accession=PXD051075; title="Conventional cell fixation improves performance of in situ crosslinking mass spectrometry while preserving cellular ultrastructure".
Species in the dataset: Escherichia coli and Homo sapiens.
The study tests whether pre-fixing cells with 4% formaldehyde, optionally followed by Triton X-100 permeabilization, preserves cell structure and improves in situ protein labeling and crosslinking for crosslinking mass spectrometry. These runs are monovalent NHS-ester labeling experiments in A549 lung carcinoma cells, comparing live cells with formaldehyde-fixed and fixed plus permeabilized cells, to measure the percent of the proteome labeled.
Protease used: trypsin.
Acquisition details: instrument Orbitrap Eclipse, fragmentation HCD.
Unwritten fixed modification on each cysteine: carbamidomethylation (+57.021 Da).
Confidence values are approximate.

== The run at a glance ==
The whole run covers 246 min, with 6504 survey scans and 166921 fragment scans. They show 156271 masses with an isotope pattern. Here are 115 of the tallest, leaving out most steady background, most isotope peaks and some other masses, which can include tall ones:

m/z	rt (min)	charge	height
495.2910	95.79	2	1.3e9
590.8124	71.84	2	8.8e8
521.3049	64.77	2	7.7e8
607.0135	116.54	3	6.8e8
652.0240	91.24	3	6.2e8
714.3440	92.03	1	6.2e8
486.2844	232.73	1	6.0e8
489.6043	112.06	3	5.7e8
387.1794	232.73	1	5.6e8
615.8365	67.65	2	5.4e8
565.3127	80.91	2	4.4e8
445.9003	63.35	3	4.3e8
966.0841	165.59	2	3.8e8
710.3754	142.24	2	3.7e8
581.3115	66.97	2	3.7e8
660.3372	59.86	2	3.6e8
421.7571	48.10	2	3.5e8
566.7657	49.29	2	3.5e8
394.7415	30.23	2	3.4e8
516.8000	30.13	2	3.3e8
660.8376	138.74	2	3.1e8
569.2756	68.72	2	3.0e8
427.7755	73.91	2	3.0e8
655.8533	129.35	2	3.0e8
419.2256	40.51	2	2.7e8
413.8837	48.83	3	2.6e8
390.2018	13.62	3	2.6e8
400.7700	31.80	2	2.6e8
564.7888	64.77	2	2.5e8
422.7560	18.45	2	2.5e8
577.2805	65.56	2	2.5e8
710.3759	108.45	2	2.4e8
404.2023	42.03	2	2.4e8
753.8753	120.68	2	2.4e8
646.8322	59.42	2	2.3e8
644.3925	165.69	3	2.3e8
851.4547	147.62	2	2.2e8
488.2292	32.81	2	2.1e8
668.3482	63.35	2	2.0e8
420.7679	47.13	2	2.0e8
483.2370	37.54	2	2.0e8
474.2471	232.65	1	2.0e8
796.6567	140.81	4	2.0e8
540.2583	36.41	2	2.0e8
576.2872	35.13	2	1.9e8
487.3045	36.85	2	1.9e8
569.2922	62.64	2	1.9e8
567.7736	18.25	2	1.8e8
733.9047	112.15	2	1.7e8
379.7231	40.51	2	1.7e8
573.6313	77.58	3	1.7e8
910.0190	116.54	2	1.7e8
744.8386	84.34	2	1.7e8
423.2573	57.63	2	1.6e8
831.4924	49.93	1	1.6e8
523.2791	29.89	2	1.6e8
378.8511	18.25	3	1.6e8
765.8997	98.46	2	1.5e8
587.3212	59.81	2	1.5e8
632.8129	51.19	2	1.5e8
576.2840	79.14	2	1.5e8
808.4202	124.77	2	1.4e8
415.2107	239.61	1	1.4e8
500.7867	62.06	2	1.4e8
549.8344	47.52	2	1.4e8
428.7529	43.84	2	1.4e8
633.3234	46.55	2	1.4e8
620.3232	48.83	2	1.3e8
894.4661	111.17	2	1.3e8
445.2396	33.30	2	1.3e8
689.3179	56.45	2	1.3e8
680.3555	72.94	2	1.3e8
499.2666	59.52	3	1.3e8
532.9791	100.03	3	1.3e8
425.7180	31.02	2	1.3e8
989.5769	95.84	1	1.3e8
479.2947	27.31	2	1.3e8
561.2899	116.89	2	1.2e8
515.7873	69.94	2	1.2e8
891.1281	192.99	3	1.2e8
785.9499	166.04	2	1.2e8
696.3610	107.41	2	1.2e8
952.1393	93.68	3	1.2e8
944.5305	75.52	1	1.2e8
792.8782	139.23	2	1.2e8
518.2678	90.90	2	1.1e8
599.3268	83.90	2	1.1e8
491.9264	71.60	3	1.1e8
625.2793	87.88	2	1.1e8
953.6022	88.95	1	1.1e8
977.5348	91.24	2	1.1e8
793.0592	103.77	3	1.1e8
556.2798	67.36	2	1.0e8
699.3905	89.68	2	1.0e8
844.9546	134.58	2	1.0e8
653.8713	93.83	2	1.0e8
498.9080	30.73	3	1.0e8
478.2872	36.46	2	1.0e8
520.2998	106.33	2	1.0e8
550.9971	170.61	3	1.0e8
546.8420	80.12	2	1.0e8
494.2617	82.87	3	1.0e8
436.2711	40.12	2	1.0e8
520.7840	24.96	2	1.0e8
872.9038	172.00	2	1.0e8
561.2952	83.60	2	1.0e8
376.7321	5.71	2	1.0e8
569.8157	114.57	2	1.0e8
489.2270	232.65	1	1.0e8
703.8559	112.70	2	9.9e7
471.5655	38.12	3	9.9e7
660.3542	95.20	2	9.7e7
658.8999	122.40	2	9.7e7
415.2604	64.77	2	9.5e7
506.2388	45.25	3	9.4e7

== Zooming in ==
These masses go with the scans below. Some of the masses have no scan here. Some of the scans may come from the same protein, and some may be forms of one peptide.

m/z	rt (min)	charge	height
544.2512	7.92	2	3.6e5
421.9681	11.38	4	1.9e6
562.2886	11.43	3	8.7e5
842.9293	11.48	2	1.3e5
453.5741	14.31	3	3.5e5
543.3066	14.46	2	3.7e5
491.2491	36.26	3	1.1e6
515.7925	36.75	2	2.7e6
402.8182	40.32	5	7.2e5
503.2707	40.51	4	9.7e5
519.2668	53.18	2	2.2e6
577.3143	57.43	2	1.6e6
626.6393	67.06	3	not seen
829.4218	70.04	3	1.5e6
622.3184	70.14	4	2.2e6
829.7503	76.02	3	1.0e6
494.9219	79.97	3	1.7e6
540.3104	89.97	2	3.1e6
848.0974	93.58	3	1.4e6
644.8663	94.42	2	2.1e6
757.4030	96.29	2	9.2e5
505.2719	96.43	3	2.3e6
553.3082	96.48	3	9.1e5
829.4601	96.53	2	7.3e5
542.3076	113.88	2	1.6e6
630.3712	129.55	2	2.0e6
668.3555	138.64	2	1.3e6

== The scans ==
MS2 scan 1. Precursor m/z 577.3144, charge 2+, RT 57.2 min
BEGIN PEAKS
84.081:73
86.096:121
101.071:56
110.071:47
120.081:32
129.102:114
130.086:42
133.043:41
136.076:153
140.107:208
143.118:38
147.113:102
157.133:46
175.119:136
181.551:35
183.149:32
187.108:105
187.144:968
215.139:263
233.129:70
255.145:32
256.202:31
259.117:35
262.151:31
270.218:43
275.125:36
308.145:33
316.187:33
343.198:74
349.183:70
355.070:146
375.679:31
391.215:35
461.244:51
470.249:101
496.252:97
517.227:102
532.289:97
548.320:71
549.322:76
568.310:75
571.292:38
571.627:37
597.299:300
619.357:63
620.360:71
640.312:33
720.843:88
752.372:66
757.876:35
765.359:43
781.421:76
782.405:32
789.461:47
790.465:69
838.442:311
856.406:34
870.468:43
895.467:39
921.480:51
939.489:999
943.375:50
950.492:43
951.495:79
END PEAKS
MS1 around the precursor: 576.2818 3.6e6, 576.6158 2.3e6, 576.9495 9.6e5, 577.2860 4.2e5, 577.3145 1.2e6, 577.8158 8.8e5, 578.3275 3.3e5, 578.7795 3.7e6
Marked peaks: imm. L/I 86.096, imm. F 120.081, y(1) 175.119, a(2) 187.144, b(2) 215.139, y(2) 262.151, b(3) 316.187, int TGK[Propionyl] 343.198, y(3) 349.183, y(6)^2 391.215, y(8)-H2O^2 461.244, y(8)^2 470.249, y(4) 496.252, precursor-H2O^2 568.310, y(5) 597.299, y(6) 781.421, y(7) 838.442, y(8)-H2O 921.480, y(8) 939.489
Peptide matches:
1. TITGK[Propionyl]TFSSR - 0.90
From: Actin-related protein 2/3 complex subunit 2 (ARPC2, O15144)

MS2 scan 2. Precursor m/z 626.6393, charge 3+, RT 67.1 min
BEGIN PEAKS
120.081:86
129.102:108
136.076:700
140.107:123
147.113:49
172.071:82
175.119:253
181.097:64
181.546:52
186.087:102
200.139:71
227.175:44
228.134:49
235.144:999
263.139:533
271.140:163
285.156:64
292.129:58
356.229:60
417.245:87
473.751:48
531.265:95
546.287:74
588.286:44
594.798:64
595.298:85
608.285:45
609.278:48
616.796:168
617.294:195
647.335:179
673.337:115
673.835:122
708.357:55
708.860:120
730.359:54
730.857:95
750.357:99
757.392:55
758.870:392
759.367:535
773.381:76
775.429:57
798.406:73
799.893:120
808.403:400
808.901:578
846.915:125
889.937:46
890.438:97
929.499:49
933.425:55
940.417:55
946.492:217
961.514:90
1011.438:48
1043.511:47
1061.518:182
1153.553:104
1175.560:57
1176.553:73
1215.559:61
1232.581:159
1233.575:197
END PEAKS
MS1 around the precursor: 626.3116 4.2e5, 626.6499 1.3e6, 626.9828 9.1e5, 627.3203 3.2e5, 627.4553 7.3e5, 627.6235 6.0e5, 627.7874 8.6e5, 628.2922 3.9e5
Marked peaks: imm. F 120.081, y(1) 175.119, b(2) 186.087, y(9)^2 594.798, y(9)^2+i 595.298, y(11)^2 708.357, y(11)^2+i 708.860, y(7) 933.425
Peptide matches:
1. ANFENLAK[Propionyl]EKEQEDR at M+1 - 0.35
From: Src substrate cortactin (CTTN, Q14247), if the peptide is right

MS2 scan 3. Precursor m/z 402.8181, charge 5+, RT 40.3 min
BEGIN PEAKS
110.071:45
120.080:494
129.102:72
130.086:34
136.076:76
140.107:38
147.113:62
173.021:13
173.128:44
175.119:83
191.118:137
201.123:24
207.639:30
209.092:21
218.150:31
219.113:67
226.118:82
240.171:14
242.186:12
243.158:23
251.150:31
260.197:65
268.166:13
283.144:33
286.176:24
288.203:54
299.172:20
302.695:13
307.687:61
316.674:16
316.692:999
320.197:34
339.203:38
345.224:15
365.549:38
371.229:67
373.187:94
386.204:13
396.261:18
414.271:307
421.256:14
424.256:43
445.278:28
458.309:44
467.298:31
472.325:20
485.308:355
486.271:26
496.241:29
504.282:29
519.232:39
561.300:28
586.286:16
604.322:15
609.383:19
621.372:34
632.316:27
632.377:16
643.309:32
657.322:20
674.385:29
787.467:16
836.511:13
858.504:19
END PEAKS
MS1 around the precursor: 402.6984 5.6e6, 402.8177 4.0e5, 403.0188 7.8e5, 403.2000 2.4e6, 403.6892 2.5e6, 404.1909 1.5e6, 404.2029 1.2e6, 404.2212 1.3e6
Marked peaks: imm. H 110.071, a(2) 173.128, y(1) 175.119, b(2) 201.123, y(2) 288.203, b(4) 386.204, y(3) 472.325, y(14)^3 561.300, y(4) 609.383, y(6) 836.511
Peptide matches:
1. TVQGSGHQEHINIHK[Propionyl]LR - 0.40
From: Src substrate cortactin (CTTN, Q14247), if the peptide is right

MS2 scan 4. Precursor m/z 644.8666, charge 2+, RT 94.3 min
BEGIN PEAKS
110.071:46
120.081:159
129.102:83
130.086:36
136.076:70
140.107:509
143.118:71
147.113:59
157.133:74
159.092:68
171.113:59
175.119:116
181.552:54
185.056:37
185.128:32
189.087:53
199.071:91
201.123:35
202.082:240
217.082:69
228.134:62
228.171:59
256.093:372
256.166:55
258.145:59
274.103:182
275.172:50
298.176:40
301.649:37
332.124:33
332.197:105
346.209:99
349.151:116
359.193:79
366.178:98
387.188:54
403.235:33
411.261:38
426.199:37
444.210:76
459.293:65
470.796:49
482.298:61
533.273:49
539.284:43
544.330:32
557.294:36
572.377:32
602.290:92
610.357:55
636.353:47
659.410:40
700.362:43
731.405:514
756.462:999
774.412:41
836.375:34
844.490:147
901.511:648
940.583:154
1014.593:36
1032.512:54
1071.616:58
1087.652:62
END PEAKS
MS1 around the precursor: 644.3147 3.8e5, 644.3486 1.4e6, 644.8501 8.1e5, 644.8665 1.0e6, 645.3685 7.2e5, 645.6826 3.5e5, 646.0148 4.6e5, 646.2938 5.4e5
Marked peaks: imm. F 120.081, y(1)-H2O 129.102, y(1)-NH3 130.086, y(1) 147.113, b(2)-NH3 185.056, b(2) 202.082, y(2)-NH3 258.145, y(2) 275.172, int PSL 298.176, b(3)-NH3 332.124, y(3) 346.209, b(3) 349.151, int PSLL 411.261, y(4) 459.293, y(8)^2 470.796, int K[Propionyl]PSL 482.298, b(4) 533.273, y(9)^2 544.330, y(5) 572.377, int PSLLAQ 610.357, precursor-NH3^2 636.353, y(6) 659.410, y(7) 756.462, y(8) 940.583, y(9) 1087.652
Peptide matches:
1. SNFK[Propionyl]PSLLAQK - 0.90
From: AP-2 complex subunit mu (AP2M1, Q96CW1)

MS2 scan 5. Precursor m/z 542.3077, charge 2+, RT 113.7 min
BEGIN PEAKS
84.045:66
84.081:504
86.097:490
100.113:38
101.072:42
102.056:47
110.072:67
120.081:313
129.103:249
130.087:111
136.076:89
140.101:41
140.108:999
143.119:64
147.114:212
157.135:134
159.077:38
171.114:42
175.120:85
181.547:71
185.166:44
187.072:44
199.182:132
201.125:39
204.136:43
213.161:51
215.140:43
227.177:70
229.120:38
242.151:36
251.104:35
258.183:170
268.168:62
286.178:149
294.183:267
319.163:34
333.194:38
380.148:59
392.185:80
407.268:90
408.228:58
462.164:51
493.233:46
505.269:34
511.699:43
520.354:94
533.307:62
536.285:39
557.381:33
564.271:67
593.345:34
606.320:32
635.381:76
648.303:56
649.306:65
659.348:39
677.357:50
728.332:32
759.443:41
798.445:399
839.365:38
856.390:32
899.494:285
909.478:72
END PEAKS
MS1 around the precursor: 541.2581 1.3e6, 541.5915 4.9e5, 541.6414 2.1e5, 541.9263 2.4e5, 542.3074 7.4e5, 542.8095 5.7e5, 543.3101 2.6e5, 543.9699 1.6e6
Marked peaks: imm. K-NH3 84.081, imm. L/I 86.097, imm. F 120.081, y(1)-H2O 129.103, y(1)-NH3 130.087, imm. Y 136.076, y(1) 147.114, a(1) 157.135, int LL-CO 199.182, int DL-CO 201.125, int LL 227.177, int DL 229.120, a(2) 258.183, b(2)-H2O 268.168, b(2) 286.178, y(2) 294.183, int TYD 380.148, int YDL 392.185, y(3) 407.268, int TYDL 493.233, int YDLL 505.269, y(4) 520.354, precursor-H2O^2 533.307, b(4) 564.271, y(5) 635.381, b(5)-H2O 659.348, b(5) 677.357, y(6) 798.445, y(7) 899.494
Peptide matches:
1. K[Propionyl]TYDLLFK - 0.90
From: Ras-related protein Rab-10 (RAB10, P61026)

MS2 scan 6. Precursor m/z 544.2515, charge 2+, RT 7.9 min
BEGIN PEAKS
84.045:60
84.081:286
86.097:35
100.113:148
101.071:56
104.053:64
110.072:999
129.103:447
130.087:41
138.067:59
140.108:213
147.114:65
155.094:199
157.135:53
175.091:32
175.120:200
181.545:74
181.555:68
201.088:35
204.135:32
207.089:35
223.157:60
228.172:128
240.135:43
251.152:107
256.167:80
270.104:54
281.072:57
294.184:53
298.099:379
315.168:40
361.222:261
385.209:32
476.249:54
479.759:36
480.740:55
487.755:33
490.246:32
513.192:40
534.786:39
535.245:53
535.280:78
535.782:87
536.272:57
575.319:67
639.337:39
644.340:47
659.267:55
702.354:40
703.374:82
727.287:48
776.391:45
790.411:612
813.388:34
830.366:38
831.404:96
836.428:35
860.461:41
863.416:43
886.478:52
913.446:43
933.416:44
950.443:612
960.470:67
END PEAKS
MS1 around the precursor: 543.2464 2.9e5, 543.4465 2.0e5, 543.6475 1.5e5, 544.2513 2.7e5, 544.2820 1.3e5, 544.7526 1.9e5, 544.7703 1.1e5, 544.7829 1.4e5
Marked peaks: imm. Q-NH3 84.045, imm. Q 101.071, imm. H 110.072, y(1) 175.120, a(2) 270.104, b(2) 298.099, int SQV 315.168, y(3) 361.222, y(4) 476.249, b(4) 513.192, precursor-H2O^2 535.245, y(5) 575.319, y(6) 703.374, b(6) 727.287, y(7) 790.411, y(8)-NH3 933.416, y(8) 950.443
Peptide matches:
1. HCSQVDSVR - 0.99
From: Src substrate cortactin (CTTN, Q14247)

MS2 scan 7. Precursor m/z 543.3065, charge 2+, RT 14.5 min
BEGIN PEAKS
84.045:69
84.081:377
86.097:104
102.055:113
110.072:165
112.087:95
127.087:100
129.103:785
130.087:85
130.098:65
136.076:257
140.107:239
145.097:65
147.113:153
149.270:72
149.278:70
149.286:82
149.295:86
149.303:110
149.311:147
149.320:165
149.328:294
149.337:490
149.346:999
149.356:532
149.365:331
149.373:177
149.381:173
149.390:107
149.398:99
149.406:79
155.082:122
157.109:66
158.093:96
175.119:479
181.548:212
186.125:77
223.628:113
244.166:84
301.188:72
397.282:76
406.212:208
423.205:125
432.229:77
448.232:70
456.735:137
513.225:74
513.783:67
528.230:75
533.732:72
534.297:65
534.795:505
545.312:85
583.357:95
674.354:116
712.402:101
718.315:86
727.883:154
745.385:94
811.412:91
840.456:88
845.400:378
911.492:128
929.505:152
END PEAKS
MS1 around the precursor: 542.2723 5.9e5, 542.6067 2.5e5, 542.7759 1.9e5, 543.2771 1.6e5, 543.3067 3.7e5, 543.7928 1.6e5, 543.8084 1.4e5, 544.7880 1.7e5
Marked peaks: imm. E-H2O 84.045, imm. L/I 86.097, imm. E 102.055, imm. R-NH3 112.087, y(1)-H2O 157.109, y(1)-NH3 158.093, y(1) 175.119, precursor-H2O^2 534.297, precursor-NH3^2 534.795, b(4) 583.357, b(5) 712.402, y(6) 745.385, b(6) 840.456, b(7) 911.492, y(7) 929.505
Peptide matches:
1. RK[Propionyl]LEEQAR - 0.75
From: Src substrate cortactin (CTTN, Q14247), if the peptide is right

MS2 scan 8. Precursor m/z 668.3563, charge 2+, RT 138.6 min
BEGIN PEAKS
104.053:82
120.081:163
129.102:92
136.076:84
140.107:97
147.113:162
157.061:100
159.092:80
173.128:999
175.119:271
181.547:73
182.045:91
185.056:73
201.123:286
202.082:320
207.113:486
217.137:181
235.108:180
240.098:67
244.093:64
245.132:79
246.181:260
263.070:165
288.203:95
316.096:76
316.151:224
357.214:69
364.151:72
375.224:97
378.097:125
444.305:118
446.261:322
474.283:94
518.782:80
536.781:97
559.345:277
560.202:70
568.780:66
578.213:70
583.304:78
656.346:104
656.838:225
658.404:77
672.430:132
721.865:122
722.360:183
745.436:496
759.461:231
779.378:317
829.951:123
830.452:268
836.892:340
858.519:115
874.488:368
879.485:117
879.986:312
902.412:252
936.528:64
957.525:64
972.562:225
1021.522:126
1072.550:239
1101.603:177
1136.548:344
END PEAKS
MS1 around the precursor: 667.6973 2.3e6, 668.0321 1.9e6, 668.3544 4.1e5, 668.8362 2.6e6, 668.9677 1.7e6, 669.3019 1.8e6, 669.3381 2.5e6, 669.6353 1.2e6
Marked peaks: imm. F 120.081, imm. W 159.092, y(1) 175.119, a(2) 207.113, b(2) 235.108, y(2) 288.203, b(3) 364.151, y(3) 474.283, y(4) 658.404, y(5) 745.436, y(6) 858.519, y(7) 972.562, y(8) 1101.603
Peptide matches:
1. SFENISK[Propionyl]WLR - 0.90
From: Ras-related protein Rab-10 (RAB10, P61026)

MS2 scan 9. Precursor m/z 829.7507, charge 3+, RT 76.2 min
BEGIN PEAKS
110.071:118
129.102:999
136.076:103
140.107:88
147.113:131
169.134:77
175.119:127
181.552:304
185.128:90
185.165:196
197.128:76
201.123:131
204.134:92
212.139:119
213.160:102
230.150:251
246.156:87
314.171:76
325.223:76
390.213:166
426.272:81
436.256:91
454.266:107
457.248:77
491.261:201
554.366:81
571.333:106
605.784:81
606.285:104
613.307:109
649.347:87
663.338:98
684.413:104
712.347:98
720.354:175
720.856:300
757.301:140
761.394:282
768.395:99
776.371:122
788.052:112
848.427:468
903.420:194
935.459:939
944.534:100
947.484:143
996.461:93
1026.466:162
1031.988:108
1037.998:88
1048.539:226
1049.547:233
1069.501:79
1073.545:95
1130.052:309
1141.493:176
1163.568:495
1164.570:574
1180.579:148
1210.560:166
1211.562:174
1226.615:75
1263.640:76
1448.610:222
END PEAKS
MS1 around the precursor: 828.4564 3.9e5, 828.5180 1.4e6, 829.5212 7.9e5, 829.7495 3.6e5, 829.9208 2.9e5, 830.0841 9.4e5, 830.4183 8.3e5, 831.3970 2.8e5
Marked peaks: y(1)-H2O 129.102, y(1) 147.113, b(2)-H2O 212.139, b(2) 230.150, int PVK 325.223, y(3) 390.213, b(4) 426.272, int PVKE 454.266, y(4) 491.261, b(5) 554.366, b(11)^2 613.307, b(13)^2 720.354, b(13)^2+i 720.856, y(8) 761.394, y(9) 848.427, y(10) 935.459, y(11) 1048.539, y(11)+i 1049.547, y(12) 1163.568, y(12)+i 1164.570
Peptide matches:
1. KTPVKEPN[Deamidated]SENVDISSGGGVTGWK - 0.55
2. KTPVKEPNSEN[Deamidated]VDISSGGGVTGWK - 0.35
The doubt is over which residue is modified.
From: Ras-related protein Rab-10 (RAB10, P61026)

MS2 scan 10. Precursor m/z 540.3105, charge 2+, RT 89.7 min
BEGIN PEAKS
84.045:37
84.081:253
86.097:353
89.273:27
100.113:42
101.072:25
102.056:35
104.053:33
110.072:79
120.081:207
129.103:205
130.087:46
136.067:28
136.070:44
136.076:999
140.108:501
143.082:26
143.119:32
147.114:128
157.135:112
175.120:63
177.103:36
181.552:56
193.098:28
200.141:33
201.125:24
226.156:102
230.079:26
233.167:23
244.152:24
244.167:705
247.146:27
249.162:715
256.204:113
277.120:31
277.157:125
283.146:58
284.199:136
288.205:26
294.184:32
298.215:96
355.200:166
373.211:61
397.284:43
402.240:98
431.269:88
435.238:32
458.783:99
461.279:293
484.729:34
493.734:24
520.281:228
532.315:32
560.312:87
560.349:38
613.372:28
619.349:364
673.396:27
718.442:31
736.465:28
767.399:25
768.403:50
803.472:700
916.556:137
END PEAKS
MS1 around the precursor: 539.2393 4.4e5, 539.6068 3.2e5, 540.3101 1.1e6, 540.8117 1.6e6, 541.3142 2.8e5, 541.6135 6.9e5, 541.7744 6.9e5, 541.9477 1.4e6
Marked peaks: imm. E-H2O 84.045, imm. K-NH3 84.081, imm. L/I 86.097, imm. E 102.056, imm. F 120.081, y(1)-H2O 129.103, y(1)-NH3 130.087, imm. Y 136.076, y(1) 147.114, y(2)-H2O 226.156, y(2) 244.167, int VF 247.146, a(2) 249.162, int K[Propionyl]V-CO 256.204, int FE 277.120, b(2) 277.157, int K[Propionyl]V 284.199, int LK[Propionyl] 298.215, y(3)-H2O 355.200, y(3) 373.211, int LK[Propionyl]V 397.284, y(6)^2 402.240, int K[Propionyl]VF 431.269, y(7)^2 458.783, b(3) 461.279, y(4) 520.281, int K[Propionyl]VFE 560.312, b(4) 560.349, y(5) 619.349, y(6) 803.472, y(7) 916.556
Peptide matches:
1. YLK[Propionyl]VFEPK - 0.90
From: AP-2 complex subunit mu (AP2M1, Q96CW1)

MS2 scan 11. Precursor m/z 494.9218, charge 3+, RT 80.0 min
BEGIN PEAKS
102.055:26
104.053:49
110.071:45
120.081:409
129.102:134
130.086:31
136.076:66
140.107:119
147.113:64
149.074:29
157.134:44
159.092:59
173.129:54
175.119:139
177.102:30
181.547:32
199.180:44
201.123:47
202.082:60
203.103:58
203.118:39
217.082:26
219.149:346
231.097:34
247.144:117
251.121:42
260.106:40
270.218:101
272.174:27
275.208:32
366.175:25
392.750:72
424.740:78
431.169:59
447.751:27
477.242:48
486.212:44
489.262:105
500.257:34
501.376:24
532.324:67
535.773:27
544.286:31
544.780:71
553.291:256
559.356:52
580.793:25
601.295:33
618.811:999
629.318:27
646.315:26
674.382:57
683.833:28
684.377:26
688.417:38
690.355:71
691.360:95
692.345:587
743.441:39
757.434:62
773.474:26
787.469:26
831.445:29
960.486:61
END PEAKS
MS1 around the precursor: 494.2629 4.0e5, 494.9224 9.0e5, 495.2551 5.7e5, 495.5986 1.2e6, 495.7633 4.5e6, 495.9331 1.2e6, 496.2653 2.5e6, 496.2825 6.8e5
Marked peaks: imm. E 102.055, imm. M 104.053, imm. F 120.081, y(1) 175.119, a(2) 219.149, b(2) 247.144, int MQ 260.106, y(6)^2 424.740, y(7)^2 489.262, y(4)-NH3 500.257, y(8)-H2O^2 544.286, y(8)-NH3^2 544.780, y(8)^2 553.291, y(9)^2 618.811, b(10)-NH3^2 646.315, y(10)-NH3^2 683.833, y(5)-NH3 684.377, y(10)^2 692.345, y(6)-NH3 831.445, y(7)-NH3 960.486
Peptide matches:
1. VFMQEFK[Propionyl]EGRR - 0.90
From: Actin-related protein 2/3 complex subunit 2 (ARPC2, O15144)

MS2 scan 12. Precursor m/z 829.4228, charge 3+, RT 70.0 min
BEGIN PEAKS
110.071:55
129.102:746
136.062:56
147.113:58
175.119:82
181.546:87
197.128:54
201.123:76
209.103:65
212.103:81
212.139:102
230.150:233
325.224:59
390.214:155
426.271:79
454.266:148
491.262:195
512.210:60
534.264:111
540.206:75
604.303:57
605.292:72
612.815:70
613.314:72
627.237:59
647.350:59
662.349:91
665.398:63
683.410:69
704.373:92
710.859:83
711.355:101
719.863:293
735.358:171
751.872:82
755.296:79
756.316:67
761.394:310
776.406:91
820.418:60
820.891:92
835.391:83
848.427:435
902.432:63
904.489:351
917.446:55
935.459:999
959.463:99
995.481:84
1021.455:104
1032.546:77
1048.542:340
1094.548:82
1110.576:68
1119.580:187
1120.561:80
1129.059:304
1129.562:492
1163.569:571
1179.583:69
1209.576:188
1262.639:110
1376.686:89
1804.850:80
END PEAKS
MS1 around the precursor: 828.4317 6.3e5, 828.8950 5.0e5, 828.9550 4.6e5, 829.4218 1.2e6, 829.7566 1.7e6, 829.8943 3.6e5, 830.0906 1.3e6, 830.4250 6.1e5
Marked peaks: y(1)-H2O 129.102, y(1) 147.113, int PV 197.128, int IS 201.123, int PN 212.103, b(2)-H2O 212.139, b(2) 230.150, int PVK 325.224, y(3) 390.214, b(4) 426.271, int PVKE 454.266, y(4) 491.262, b(11)-NH3^2 604.303, b(11)^2 612.815, b(11)^2+i 613.314, y(6) 647.350, b(12)^2 662.349, b(6)-H2O 665.398, b(6) 683.410, y(7) 704.373, b(13)-H2O^2 710.859, b(13)-NH3^2 711.355, b(13)^2 719.863, y(8) 761.394, b(14)^2 776.406, y(9) 848.427, y(18)^2 902.432, y(10)-H2O 917.446, y(10) 935.459, y(11) 1048.542, b(10) 1110.576, y(22)^2 1129.059, y(22)^2+i 1129.562, y(12) 1163.569, y(23)^2 1179.583, y(13) 1262.639, y(14) 1376.686
Peptide matches:
1. KTPVKEPNSENVDISSGGGVTGWK - 0.99
From: Ras-related protein Rab-10 (RAB10, P61026)

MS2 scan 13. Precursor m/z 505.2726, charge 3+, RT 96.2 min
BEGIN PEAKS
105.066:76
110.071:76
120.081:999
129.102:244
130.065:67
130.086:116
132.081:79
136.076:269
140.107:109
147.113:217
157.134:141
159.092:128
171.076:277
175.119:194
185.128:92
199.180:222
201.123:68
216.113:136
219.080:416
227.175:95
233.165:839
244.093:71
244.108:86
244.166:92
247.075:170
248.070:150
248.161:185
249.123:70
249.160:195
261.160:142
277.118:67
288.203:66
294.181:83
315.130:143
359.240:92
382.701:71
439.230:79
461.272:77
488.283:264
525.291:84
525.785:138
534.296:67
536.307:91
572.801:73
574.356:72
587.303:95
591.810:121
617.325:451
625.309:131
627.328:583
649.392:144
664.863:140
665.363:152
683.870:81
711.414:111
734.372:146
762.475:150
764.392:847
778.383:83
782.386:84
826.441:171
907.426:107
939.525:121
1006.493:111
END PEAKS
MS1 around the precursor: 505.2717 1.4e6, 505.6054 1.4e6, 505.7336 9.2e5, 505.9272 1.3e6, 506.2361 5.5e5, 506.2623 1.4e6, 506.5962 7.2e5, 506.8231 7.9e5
Marked peaks: imm. H 110.071, imm. F 120.081, y(1)-H2O 129.102, y(1)-NH3 130.086, y(1) 147.113, a(2) 233.165, y(2) 248.161, b(2) 261.160, int ADQ 315.130, y(4) 461.272, y(9)-H2O^2 525.291, y(9)-NH3^2 525.785, y(9)^2 534.296, y(5) 574.356, y(10)^2 591.810, b(11)-NH3^2 625.309, y(11)^2 627.328, y(12)^2 683.870, y(6) 711.414, y(7) 826.441, y(8) 939.525
Peptide matches:
1. FIADQLDHLNVTK - 0.99
From: Large ribosomal subunit protein mL63 (MRPL57, Q9BQC6)
Looks chimeric with: DMFEEALR [z=2] - y(1) 175.119, b(2) 247.075, y(2) 288.203, y(3) 359.240, y(4) 488.283, y(5) 617.325, y(6) 764.392

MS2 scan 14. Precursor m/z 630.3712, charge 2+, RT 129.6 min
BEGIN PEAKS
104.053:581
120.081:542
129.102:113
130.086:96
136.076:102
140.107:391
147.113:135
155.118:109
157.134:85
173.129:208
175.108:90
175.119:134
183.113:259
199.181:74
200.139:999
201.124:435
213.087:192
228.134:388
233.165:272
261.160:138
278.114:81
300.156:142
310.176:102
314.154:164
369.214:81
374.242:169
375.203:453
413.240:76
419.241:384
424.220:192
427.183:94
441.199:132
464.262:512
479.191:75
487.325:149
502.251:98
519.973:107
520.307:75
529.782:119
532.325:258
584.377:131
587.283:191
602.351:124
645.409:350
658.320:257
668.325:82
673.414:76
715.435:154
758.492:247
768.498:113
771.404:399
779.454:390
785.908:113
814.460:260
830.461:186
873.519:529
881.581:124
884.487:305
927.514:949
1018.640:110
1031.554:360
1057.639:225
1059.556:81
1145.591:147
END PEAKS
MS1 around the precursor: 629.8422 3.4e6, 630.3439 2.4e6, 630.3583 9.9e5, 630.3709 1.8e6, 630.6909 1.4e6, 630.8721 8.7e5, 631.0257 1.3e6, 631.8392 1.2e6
Marked peaks: imm. F 120.081, a(2) 175.108, y(1) 175.119, b(3)-H2O 369.214, y(3) 419.241, b(4) 502.251, y(4) 532.325, y(5) 645.409, y(6) 758.492, y(7) 873.519, y(8) 1057.639
Peptide matches:
1. TTK[Propionyl]DIILPFR - 0.90
From: AP-2 complex subunit mu (AP2M1, Q96CW1)

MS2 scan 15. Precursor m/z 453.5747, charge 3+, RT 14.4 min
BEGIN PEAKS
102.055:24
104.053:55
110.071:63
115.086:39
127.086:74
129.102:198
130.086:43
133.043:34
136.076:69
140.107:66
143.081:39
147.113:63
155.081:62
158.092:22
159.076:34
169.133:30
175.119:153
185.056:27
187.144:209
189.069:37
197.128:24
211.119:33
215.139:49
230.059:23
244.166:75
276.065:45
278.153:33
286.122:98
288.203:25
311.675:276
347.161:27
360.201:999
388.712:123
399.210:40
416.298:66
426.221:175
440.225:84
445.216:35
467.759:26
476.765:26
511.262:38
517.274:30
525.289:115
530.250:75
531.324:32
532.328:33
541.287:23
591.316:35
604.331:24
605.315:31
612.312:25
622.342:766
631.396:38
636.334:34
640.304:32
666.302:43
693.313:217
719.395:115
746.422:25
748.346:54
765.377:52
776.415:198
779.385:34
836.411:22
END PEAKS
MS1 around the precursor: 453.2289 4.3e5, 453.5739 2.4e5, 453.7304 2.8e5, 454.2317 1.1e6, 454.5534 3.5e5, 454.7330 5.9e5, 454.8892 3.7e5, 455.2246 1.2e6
Marked peaks: imm. E 102.055, imm. M 104.053, y(1)-H2O 129.102, y(1)-NH3 130.086, y(1) 147.113, b(2)-NH3 211.119, y(2) 278.153, b(4) 440.225, b(8)-H2O^2 467.759, b(8)^2 476.765, b(5) 511.262, b(9)^2 541.287, y(4) 591.316, a(6) 612.312, b(6) 640.304
Peptide matches:
1. ARPDAEKK[Propionyl]EMK - 0.35
From: Actin-related protein 2/3 complex subunit 2 (ARPC2, O15144), if the peptide is right

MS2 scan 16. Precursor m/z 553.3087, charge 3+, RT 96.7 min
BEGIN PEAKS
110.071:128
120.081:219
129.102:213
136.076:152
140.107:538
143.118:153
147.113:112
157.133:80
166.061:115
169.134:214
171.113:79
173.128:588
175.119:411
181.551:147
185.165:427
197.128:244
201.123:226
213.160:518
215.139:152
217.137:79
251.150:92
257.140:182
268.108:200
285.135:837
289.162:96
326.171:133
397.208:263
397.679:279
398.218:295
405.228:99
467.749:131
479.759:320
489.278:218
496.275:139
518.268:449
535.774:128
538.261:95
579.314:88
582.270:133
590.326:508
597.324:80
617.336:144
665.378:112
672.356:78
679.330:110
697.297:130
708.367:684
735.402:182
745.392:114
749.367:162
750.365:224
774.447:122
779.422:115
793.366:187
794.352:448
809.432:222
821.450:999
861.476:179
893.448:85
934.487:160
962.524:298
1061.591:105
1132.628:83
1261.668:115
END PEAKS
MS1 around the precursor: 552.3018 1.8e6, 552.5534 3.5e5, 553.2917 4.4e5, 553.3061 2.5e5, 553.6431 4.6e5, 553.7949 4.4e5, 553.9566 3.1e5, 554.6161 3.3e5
Marked peaks: a(2) 173.128, y(1) 175.119, b(2) 201.123, int PVE 326.171, int PVEA 397.208, y(4) 489.278, int PVEAV 496.275, b(6)-H2O 579.314, y(5) 590.326, b(6) 597.324, y(12)-NH3^2 672.356, y(6) 774.447, b(8)-H2O 779.422, y(7) 861.476, y(8) 962.524, y(9) 1061.591, y(10) 1132.628, y(11) 1261.668
Peptide matches:
1. TVPVEAVTSK[Propionyl]TSNIR - 0.90
From: Src substrate cortactin (CTTN, Q14247)

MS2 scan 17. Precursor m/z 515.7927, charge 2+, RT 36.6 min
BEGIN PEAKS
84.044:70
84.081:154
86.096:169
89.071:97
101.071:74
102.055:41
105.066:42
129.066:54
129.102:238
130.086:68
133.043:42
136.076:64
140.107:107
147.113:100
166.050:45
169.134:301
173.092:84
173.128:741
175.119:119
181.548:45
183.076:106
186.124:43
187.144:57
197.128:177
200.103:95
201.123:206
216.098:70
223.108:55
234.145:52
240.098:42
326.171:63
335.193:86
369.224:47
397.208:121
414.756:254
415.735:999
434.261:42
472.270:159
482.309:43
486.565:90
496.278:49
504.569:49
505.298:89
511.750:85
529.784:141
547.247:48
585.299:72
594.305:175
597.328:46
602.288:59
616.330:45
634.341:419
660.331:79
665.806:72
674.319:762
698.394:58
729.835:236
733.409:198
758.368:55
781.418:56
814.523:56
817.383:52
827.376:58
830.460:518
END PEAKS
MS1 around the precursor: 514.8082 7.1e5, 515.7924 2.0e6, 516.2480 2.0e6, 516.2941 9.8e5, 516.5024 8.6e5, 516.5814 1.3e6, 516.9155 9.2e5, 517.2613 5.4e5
Compared with scan 16, this peptide measures about 627.33 Da lighter. Shared peaks include scan 16's b(2) and b(6). Moved by the same mass: that scan's y(6) to 147.113 (y(1) here), y(7) to 234.145 (y(2) here), y(8) to 335.193 (y(3) here), y(9) to 434.261 (y(4) here), y(10) to 505.298 (y(5) here).
Marked peaks: imm. E-H2O 84.044, imm. K-NH3 84.081, imm. E 102.055, y(1)-H2O 129.102, y(1)-NH3 130.086, y(1) 147.113, int VP-CO 169.134, a(2) 173.128, int VP 197.128, b(2) 201.123, y(2) 234.145, int PVE 326.171, y(3) 335.193, int PVEA 397.208, y(8)^2 415.735, y(4) 434.261, int PVEAV 496.278, y(5) 505.298, b(6) 597.328, y(6)-H2O 616.330, y(6) 634.341, y(7) 733.409, y(8) 830.460
Peptide matches:
1. TVPVEAVTSK - 0.99
From: Src substrate cortactin (CTTN, Q14247)

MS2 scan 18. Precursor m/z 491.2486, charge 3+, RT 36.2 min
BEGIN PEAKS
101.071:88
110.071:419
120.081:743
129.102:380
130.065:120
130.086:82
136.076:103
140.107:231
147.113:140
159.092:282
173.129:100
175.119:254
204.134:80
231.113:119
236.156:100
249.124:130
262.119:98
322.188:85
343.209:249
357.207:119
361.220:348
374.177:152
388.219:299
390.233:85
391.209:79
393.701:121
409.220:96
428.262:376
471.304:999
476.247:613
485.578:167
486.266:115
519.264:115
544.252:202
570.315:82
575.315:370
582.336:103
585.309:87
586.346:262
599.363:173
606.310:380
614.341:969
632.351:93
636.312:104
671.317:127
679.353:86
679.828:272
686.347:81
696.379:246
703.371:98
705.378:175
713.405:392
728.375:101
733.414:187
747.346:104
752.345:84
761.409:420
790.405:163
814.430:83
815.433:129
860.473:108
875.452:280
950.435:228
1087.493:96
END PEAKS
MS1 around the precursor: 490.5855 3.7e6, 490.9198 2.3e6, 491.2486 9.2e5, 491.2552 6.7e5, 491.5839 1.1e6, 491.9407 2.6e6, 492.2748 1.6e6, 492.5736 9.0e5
Relative to scan 6, this peptide measures about 384.24 Da heavier. Shared peaks include that scan's y(1), y(3), y(4), y(5), y(6), y(7) and y(8).
Marked peaks: imm. Q 101.071, imm. H 110.071, a(2) 173.129, y(1) 175.119, y(3)-H2O 343.209, y(3) 361.220, int SK[Propionyl]H-H2O 391.209, int SK[Propionyl]H 409.220, y(4) 476.247, precursor-NH3^3 485.578, y(9)^2 544.252, y(5) 575.315, y(10)^2 636.312, y(11)-NH3^2 671.317, y(11)^2 679.828, y(6)-NH3 686.347, y(6) 703.371, b(6)-NH3 752.345, y(7) 790.405, y(8) 950.435, y(9) 1087.493
Peptide matches:
1. LSK[Propionyl]HCSQVDSVR - 0.90
From: Src substrate cortactin (CTTN, Q14247)

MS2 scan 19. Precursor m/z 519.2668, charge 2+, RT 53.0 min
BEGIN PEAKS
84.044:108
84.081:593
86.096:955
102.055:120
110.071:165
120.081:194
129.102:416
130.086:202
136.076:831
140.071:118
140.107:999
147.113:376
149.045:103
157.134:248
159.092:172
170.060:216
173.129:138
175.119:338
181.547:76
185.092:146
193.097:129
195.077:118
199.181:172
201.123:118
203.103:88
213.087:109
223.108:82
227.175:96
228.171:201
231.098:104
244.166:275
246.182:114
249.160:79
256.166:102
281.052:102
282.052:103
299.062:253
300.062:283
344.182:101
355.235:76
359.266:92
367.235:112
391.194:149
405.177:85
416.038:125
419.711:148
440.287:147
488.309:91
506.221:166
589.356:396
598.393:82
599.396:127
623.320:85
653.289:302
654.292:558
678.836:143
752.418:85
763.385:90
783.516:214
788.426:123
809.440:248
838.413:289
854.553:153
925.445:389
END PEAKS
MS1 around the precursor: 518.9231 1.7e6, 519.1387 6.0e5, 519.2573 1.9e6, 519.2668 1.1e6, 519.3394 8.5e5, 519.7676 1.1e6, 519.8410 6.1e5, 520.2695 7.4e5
Marked peaks: imm. E-H2O 84.044, imm. L/I 86.096, imm. E 102.055, imm. F 120.081, a(2) 173.129, y(1) 175.119, b(2) 201.123, b(3)-H2O 367.235, y(3) 391.194, y(4) 506.221, y(5) 653.289
Peptide matches:
1. LSK[Propionyl]FDSER - 0.75
From: AP-2 complex subunit mu (AP2M1, Q96CW1), if the peptide is right

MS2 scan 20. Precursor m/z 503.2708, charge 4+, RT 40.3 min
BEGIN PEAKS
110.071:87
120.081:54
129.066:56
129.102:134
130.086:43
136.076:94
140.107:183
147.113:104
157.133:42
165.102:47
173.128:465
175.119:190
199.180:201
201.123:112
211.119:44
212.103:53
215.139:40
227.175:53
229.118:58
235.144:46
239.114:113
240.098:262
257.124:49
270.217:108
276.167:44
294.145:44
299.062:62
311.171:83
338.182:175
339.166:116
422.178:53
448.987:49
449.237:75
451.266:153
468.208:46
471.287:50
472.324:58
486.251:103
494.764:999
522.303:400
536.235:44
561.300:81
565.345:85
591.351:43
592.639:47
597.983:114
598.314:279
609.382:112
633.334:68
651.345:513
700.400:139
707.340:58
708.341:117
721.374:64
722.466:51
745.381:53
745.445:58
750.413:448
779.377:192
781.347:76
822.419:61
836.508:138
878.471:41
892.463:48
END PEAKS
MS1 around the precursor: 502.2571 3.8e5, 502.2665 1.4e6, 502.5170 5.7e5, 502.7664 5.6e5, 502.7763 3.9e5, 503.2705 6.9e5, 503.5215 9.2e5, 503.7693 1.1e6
Marked peaks: imm. H 110.071, a(2) 173.128, y(1) 175.119, b(2) 201.123, b(3)-H2O 311.171, y(3) 472.324, y(14)^3 561.300, y(4) 609.382, y(5) 722.466, y(6) 836.508
Peptide matches:
1. TVQGSGHQEHINIHK[Propionyl]LR - 0.40
From: Src substrate cortactin (CTTN, Q14247), if the peptide is right

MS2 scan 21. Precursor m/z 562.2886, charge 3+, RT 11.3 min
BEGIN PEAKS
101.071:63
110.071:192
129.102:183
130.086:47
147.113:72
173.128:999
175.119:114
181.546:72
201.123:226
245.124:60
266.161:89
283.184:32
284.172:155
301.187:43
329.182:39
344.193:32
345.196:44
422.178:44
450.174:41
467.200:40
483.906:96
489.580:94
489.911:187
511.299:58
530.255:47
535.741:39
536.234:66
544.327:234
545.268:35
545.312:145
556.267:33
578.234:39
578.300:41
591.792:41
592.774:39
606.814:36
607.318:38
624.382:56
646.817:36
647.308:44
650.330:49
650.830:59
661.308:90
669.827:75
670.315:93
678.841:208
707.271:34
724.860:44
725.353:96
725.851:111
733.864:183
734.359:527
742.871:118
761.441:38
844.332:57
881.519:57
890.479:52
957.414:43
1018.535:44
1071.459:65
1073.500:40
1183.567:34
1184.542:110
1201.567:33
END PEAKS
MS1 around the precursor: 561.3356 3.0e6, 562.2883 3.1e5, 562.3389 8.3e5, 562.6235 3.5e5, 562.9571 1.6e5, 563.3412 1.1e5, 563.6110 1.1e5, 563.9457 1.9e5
Marked peaks: imm. Q 101.071, imm. H 110.071, y(1)-H2O 129.102, y(1)-NH3 130.086, y(1) 147.113, a(2) 173.128, b(2) 201.123, y(2)-H2O 266.161, y(2) 284.172, a(3) 301.187, b(3) 329.182, y(4) 511.299, b(6) 530.255, y(9)^2 578.300, y(10)^2 606.814, y(10)^2+i 607.318, y(5) 624.382, y(11)^2 650.330, y(11)^2+i 650.830, y(12)^2 678.841, y(13)-H2O^2 733.864, y(13)-NH3^2 734.359, y(13)^2 742.871, y(6) 761.441, y(7) 890.479, y(8) 1018.535
Peptide matches:
1. TVQGSGHQEHINIHK - 0.99
From: Src substrate cortactin (CTTN, Q14247)

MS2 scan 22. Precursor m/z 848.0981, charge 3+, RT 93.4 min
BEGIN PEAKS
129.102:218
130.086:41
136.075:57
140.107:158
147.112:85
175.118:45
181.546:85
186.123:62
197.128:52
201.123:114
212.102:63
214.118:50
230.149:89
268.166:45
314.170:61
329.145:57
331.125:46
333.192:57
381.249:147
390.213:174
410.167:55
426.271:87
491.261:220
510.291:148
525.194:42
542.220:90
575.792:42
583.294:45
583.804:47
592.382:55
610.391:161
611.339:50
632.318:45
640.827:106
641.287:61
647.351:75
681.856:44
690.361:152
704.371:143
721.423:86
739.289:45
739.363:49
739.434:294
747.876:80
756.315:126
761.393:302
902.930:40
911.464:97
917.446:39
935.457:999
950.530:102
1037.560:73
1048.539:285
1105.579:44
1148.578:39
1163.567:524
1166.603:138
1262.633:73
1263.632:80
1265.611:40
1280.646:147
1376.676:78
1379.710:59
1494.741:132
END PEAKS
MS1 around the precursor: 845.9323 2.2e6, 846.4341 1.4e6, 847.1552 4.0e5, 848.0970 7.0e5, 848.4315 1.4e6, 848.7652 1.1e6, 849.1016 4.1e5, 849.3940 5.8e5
Compared with scan 12, this peptide measures about 56.03 Da heavier. Recurring here: scan 12's y(6), y(7), y(8), y(10), y(11), y(12), y(13) and y(14). Shifted by that mass, divided by the ion's charge: scan 12's b(6) to 739.434, b(10) to 1166.603, b(11)^2 to 640.827, b(12)^2 to 690.361, b(13)^2 to 747.876.
Marked peaks: y(1)-H2O 129.102, y(1)-NH3 130.086, y(1) 147.112, int NV-CO 186.123, int PV 197.128, int IS 201.123, int PN 212.102, int NV 214.118, b(2) 230.149, int K[Propionyl]E 314.170, int NVD 329.145, int NSE 331.125, y(2) 333.192, int PVK[Propionyl] 381.249, y(3) 390.213, b(4) 426.271, y(4) 491.261, int PVK[Propionyl]E 510.291, int PNSEN 542.220, b(10)^2 583.804, b(5)-H2O 592.382, b(5) 610.391, b(11)-NH3^2 632.318, b(11)^2 640.827, int PNSENV 641.287, y(6) 647.351, b(12)^2 690.361, y(7) 704.371, b(6)-H2O 721.423, b(13)-NH3^2 739.363, b(6) 739.434, b(13)^2 747.876, y(8) 761.393, y(10)-H2O 917.446, y(10) 935.457, b(8) 950.530, b(9) 1037.560, y(11) 1048.539, y(12) 1163.567, b(10) 1166.603, y(13) 1262.633, y(13)+i 1263.632, b(11) 1280.646, y(14) 1376.676, b(12) 1379.710, b(13) 1494.741
Peptide matches:
1. KTPVK[Propionyl]EPNSENVDISSGGGVTGWK - 0.90
From: Ras-related protein Rab-10 (RAB10, P61026)

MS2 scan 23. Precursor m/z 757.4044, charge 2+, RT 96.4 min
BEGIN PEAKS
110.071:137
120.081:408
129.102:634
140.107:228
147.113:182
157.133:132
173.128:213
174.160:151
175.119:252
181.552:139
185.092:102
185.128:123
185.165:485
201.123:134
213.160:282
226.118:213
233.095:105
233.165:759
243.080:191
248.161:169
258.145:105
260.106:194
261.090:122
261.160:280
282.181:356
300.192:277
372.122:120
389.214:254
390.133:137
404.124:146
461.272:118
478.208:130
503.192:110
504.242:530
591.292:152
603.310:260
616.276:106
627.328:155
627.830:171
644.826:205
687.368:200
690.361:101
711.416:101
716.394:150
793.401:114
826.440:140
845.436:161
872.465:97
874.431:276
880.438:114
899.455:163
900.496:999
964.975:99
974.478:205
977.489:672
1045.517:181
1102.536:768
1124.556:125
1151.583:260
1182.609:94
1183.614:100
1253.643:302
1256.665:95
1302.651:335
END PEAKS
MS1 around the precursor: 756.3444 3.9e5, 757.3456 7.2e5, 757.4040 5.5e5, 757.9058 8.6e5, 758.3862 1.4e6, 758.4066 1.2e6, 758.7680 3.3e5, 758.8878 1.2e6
The same neutral mass as scan 13, at another charge and at about the same time. The peaks in common include scan 13's b(2), y(1), y(2), y(4), y(6), y(7) and y(11)^2.
Marked peaks: imm. H 110.071, imm. F 120.081, y(1)-H2O 129.102, y(1) 147.113, a(2) 233.165, y(2) 248.161, b(2) 261.160, y(4) 461.272, y(11)^2 627.328, y(11)^2+i 627.830, y(6) 711.416, y(7) 826.440, y(10) 1182.609, y(11) 1253.643
Peptide matches:
1. FIADQLDHLNVTK - 0.99
From: Large ribosomal subunit protein mL63 (MRPL57, Q9BQC6)
Looks chimeric with: LVSIGAEEIVDGNAK [z=2] - b(2) 213.160, b(3) 300.192, y(4) 389.214, y(5) 504.242, y(6) 603.310, y(7) 716.394, y(8) 845.436, y(9) 974.478, y(10) 1045.517, y(11) 1102.536, b(12) 1183.614, y(13) 1302.651

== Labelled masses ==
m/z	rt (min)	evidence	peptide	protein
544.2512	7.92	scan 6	HCSQVDSVR	CTTN
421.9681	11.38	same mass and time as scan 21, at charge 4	TVQGSGHQEHINIHK	CTTN
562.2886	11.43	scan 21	TVQGSGHQEHINIHK	CTTN
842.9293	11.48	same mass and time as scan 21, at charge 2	TVQGSGHQEHINIHK	CTTN
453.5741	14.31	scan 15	ARPDAEKK[Propionyl]EMK (only a guess)	ARPC2, if the peptide is right
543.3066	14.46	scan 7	RK[Propionyl]LEEQAR (uncertain)	CTTN, if the peptide is right
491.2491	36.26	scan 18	LSK[Propionyl]HCSQVDSVR	CTTN
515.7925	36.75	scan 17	TVPVEAVTSK	CTTN
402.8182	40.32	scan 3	TVQGSGHQEHINIHK[Propionyl]LR (only a guess)	CTTN, if the peptide is right
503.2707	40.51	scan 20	TVQGSGHQEHINIHK[Propionyl]LR (only a guess)	CTTN, if the peptide is right
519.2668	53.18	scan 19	LSK[Propionyl]FDSER (uncertain)	AP2M1, if the peptide is right
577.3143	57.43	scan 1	TITGK[Propionyl]TFSSR	ARPC2
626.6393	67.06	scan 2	ANFENLAK[Propionyl]EKEQEDR at M+1 (only a guess)	CTTN, if the peptide is right
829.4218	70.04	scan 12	KTPVKEPNSENVDISSGGGVTGWK	RAB10
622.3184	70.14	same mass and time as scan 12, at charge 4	KTPVKEPNSENVDISSGGGVTGWK	RAB10
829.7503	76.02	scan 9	KTPVKEPN[Deamidated]SENVDISSGGGVTGWK (site uncertain)	RAB10
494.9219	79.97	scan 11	VFMQEFK[Propionyl]EGRR	ARPC2
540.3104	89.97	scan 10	YLK[Propionyl]VFEPK	AP2M1
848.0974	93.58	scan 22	KTPVK[Propionyl]EPNSENVDISSGGGVTGWK	RAB10
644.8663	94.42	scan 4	SNFK[Propionyl]PSLLAQK	AP2M1
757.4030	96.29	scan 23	FIADQLDHLNVTK	MRPL57
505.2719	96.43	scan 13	FIADQLDHLNVTK	MRPL57
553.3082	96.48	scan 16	TVPVEAVTSK[Propionyl]TSNIR	CTTN
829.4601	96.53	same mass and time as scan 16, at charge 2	TVPVEAVTSK[Propionyl]TSNIR	CTTN
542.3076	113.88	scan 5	K[Propionyl]TYDLLFK	RAB10
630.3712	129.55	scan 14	TTK[Propionyl]DIILPFR	AP2M1
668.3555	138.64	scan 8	SFENISK[Propionyl]WLR	RAB10

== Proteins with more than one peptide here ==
- Scans 1 and 11: 2 peptides of Actin-related protein 2/3 complex subunit 2 (ARPC2, O15144). These scans cover residues 180-190 and 291-300 of its 300 residues. Scan 15 may belong here too.
- Scans 4, 10 and 14: 3 peptides of AP-2 complex subunit mu (AP2M1, Q96CW1). These scans cover residues 279-288, 309-319 and 403-410 of its 435 residues. Scan 19 may belong here too.
- Scans 5, 8, 9, 12 and 22: 3 peptides of Ras-related protein Rab-10 (RAB10, P61026). These scans cover residues 4-11, 96-105 and 173-196 of its 200 residues.
- Scans 6, 16, 17, 18 and 21: 5 peptides of Src substrate cortactin (CTTN, Q14247). These scans cover residues 43-57, 108-119 and 337-351 of its 550 residues. Scans 2, 3, 7 and 20 may belong here too.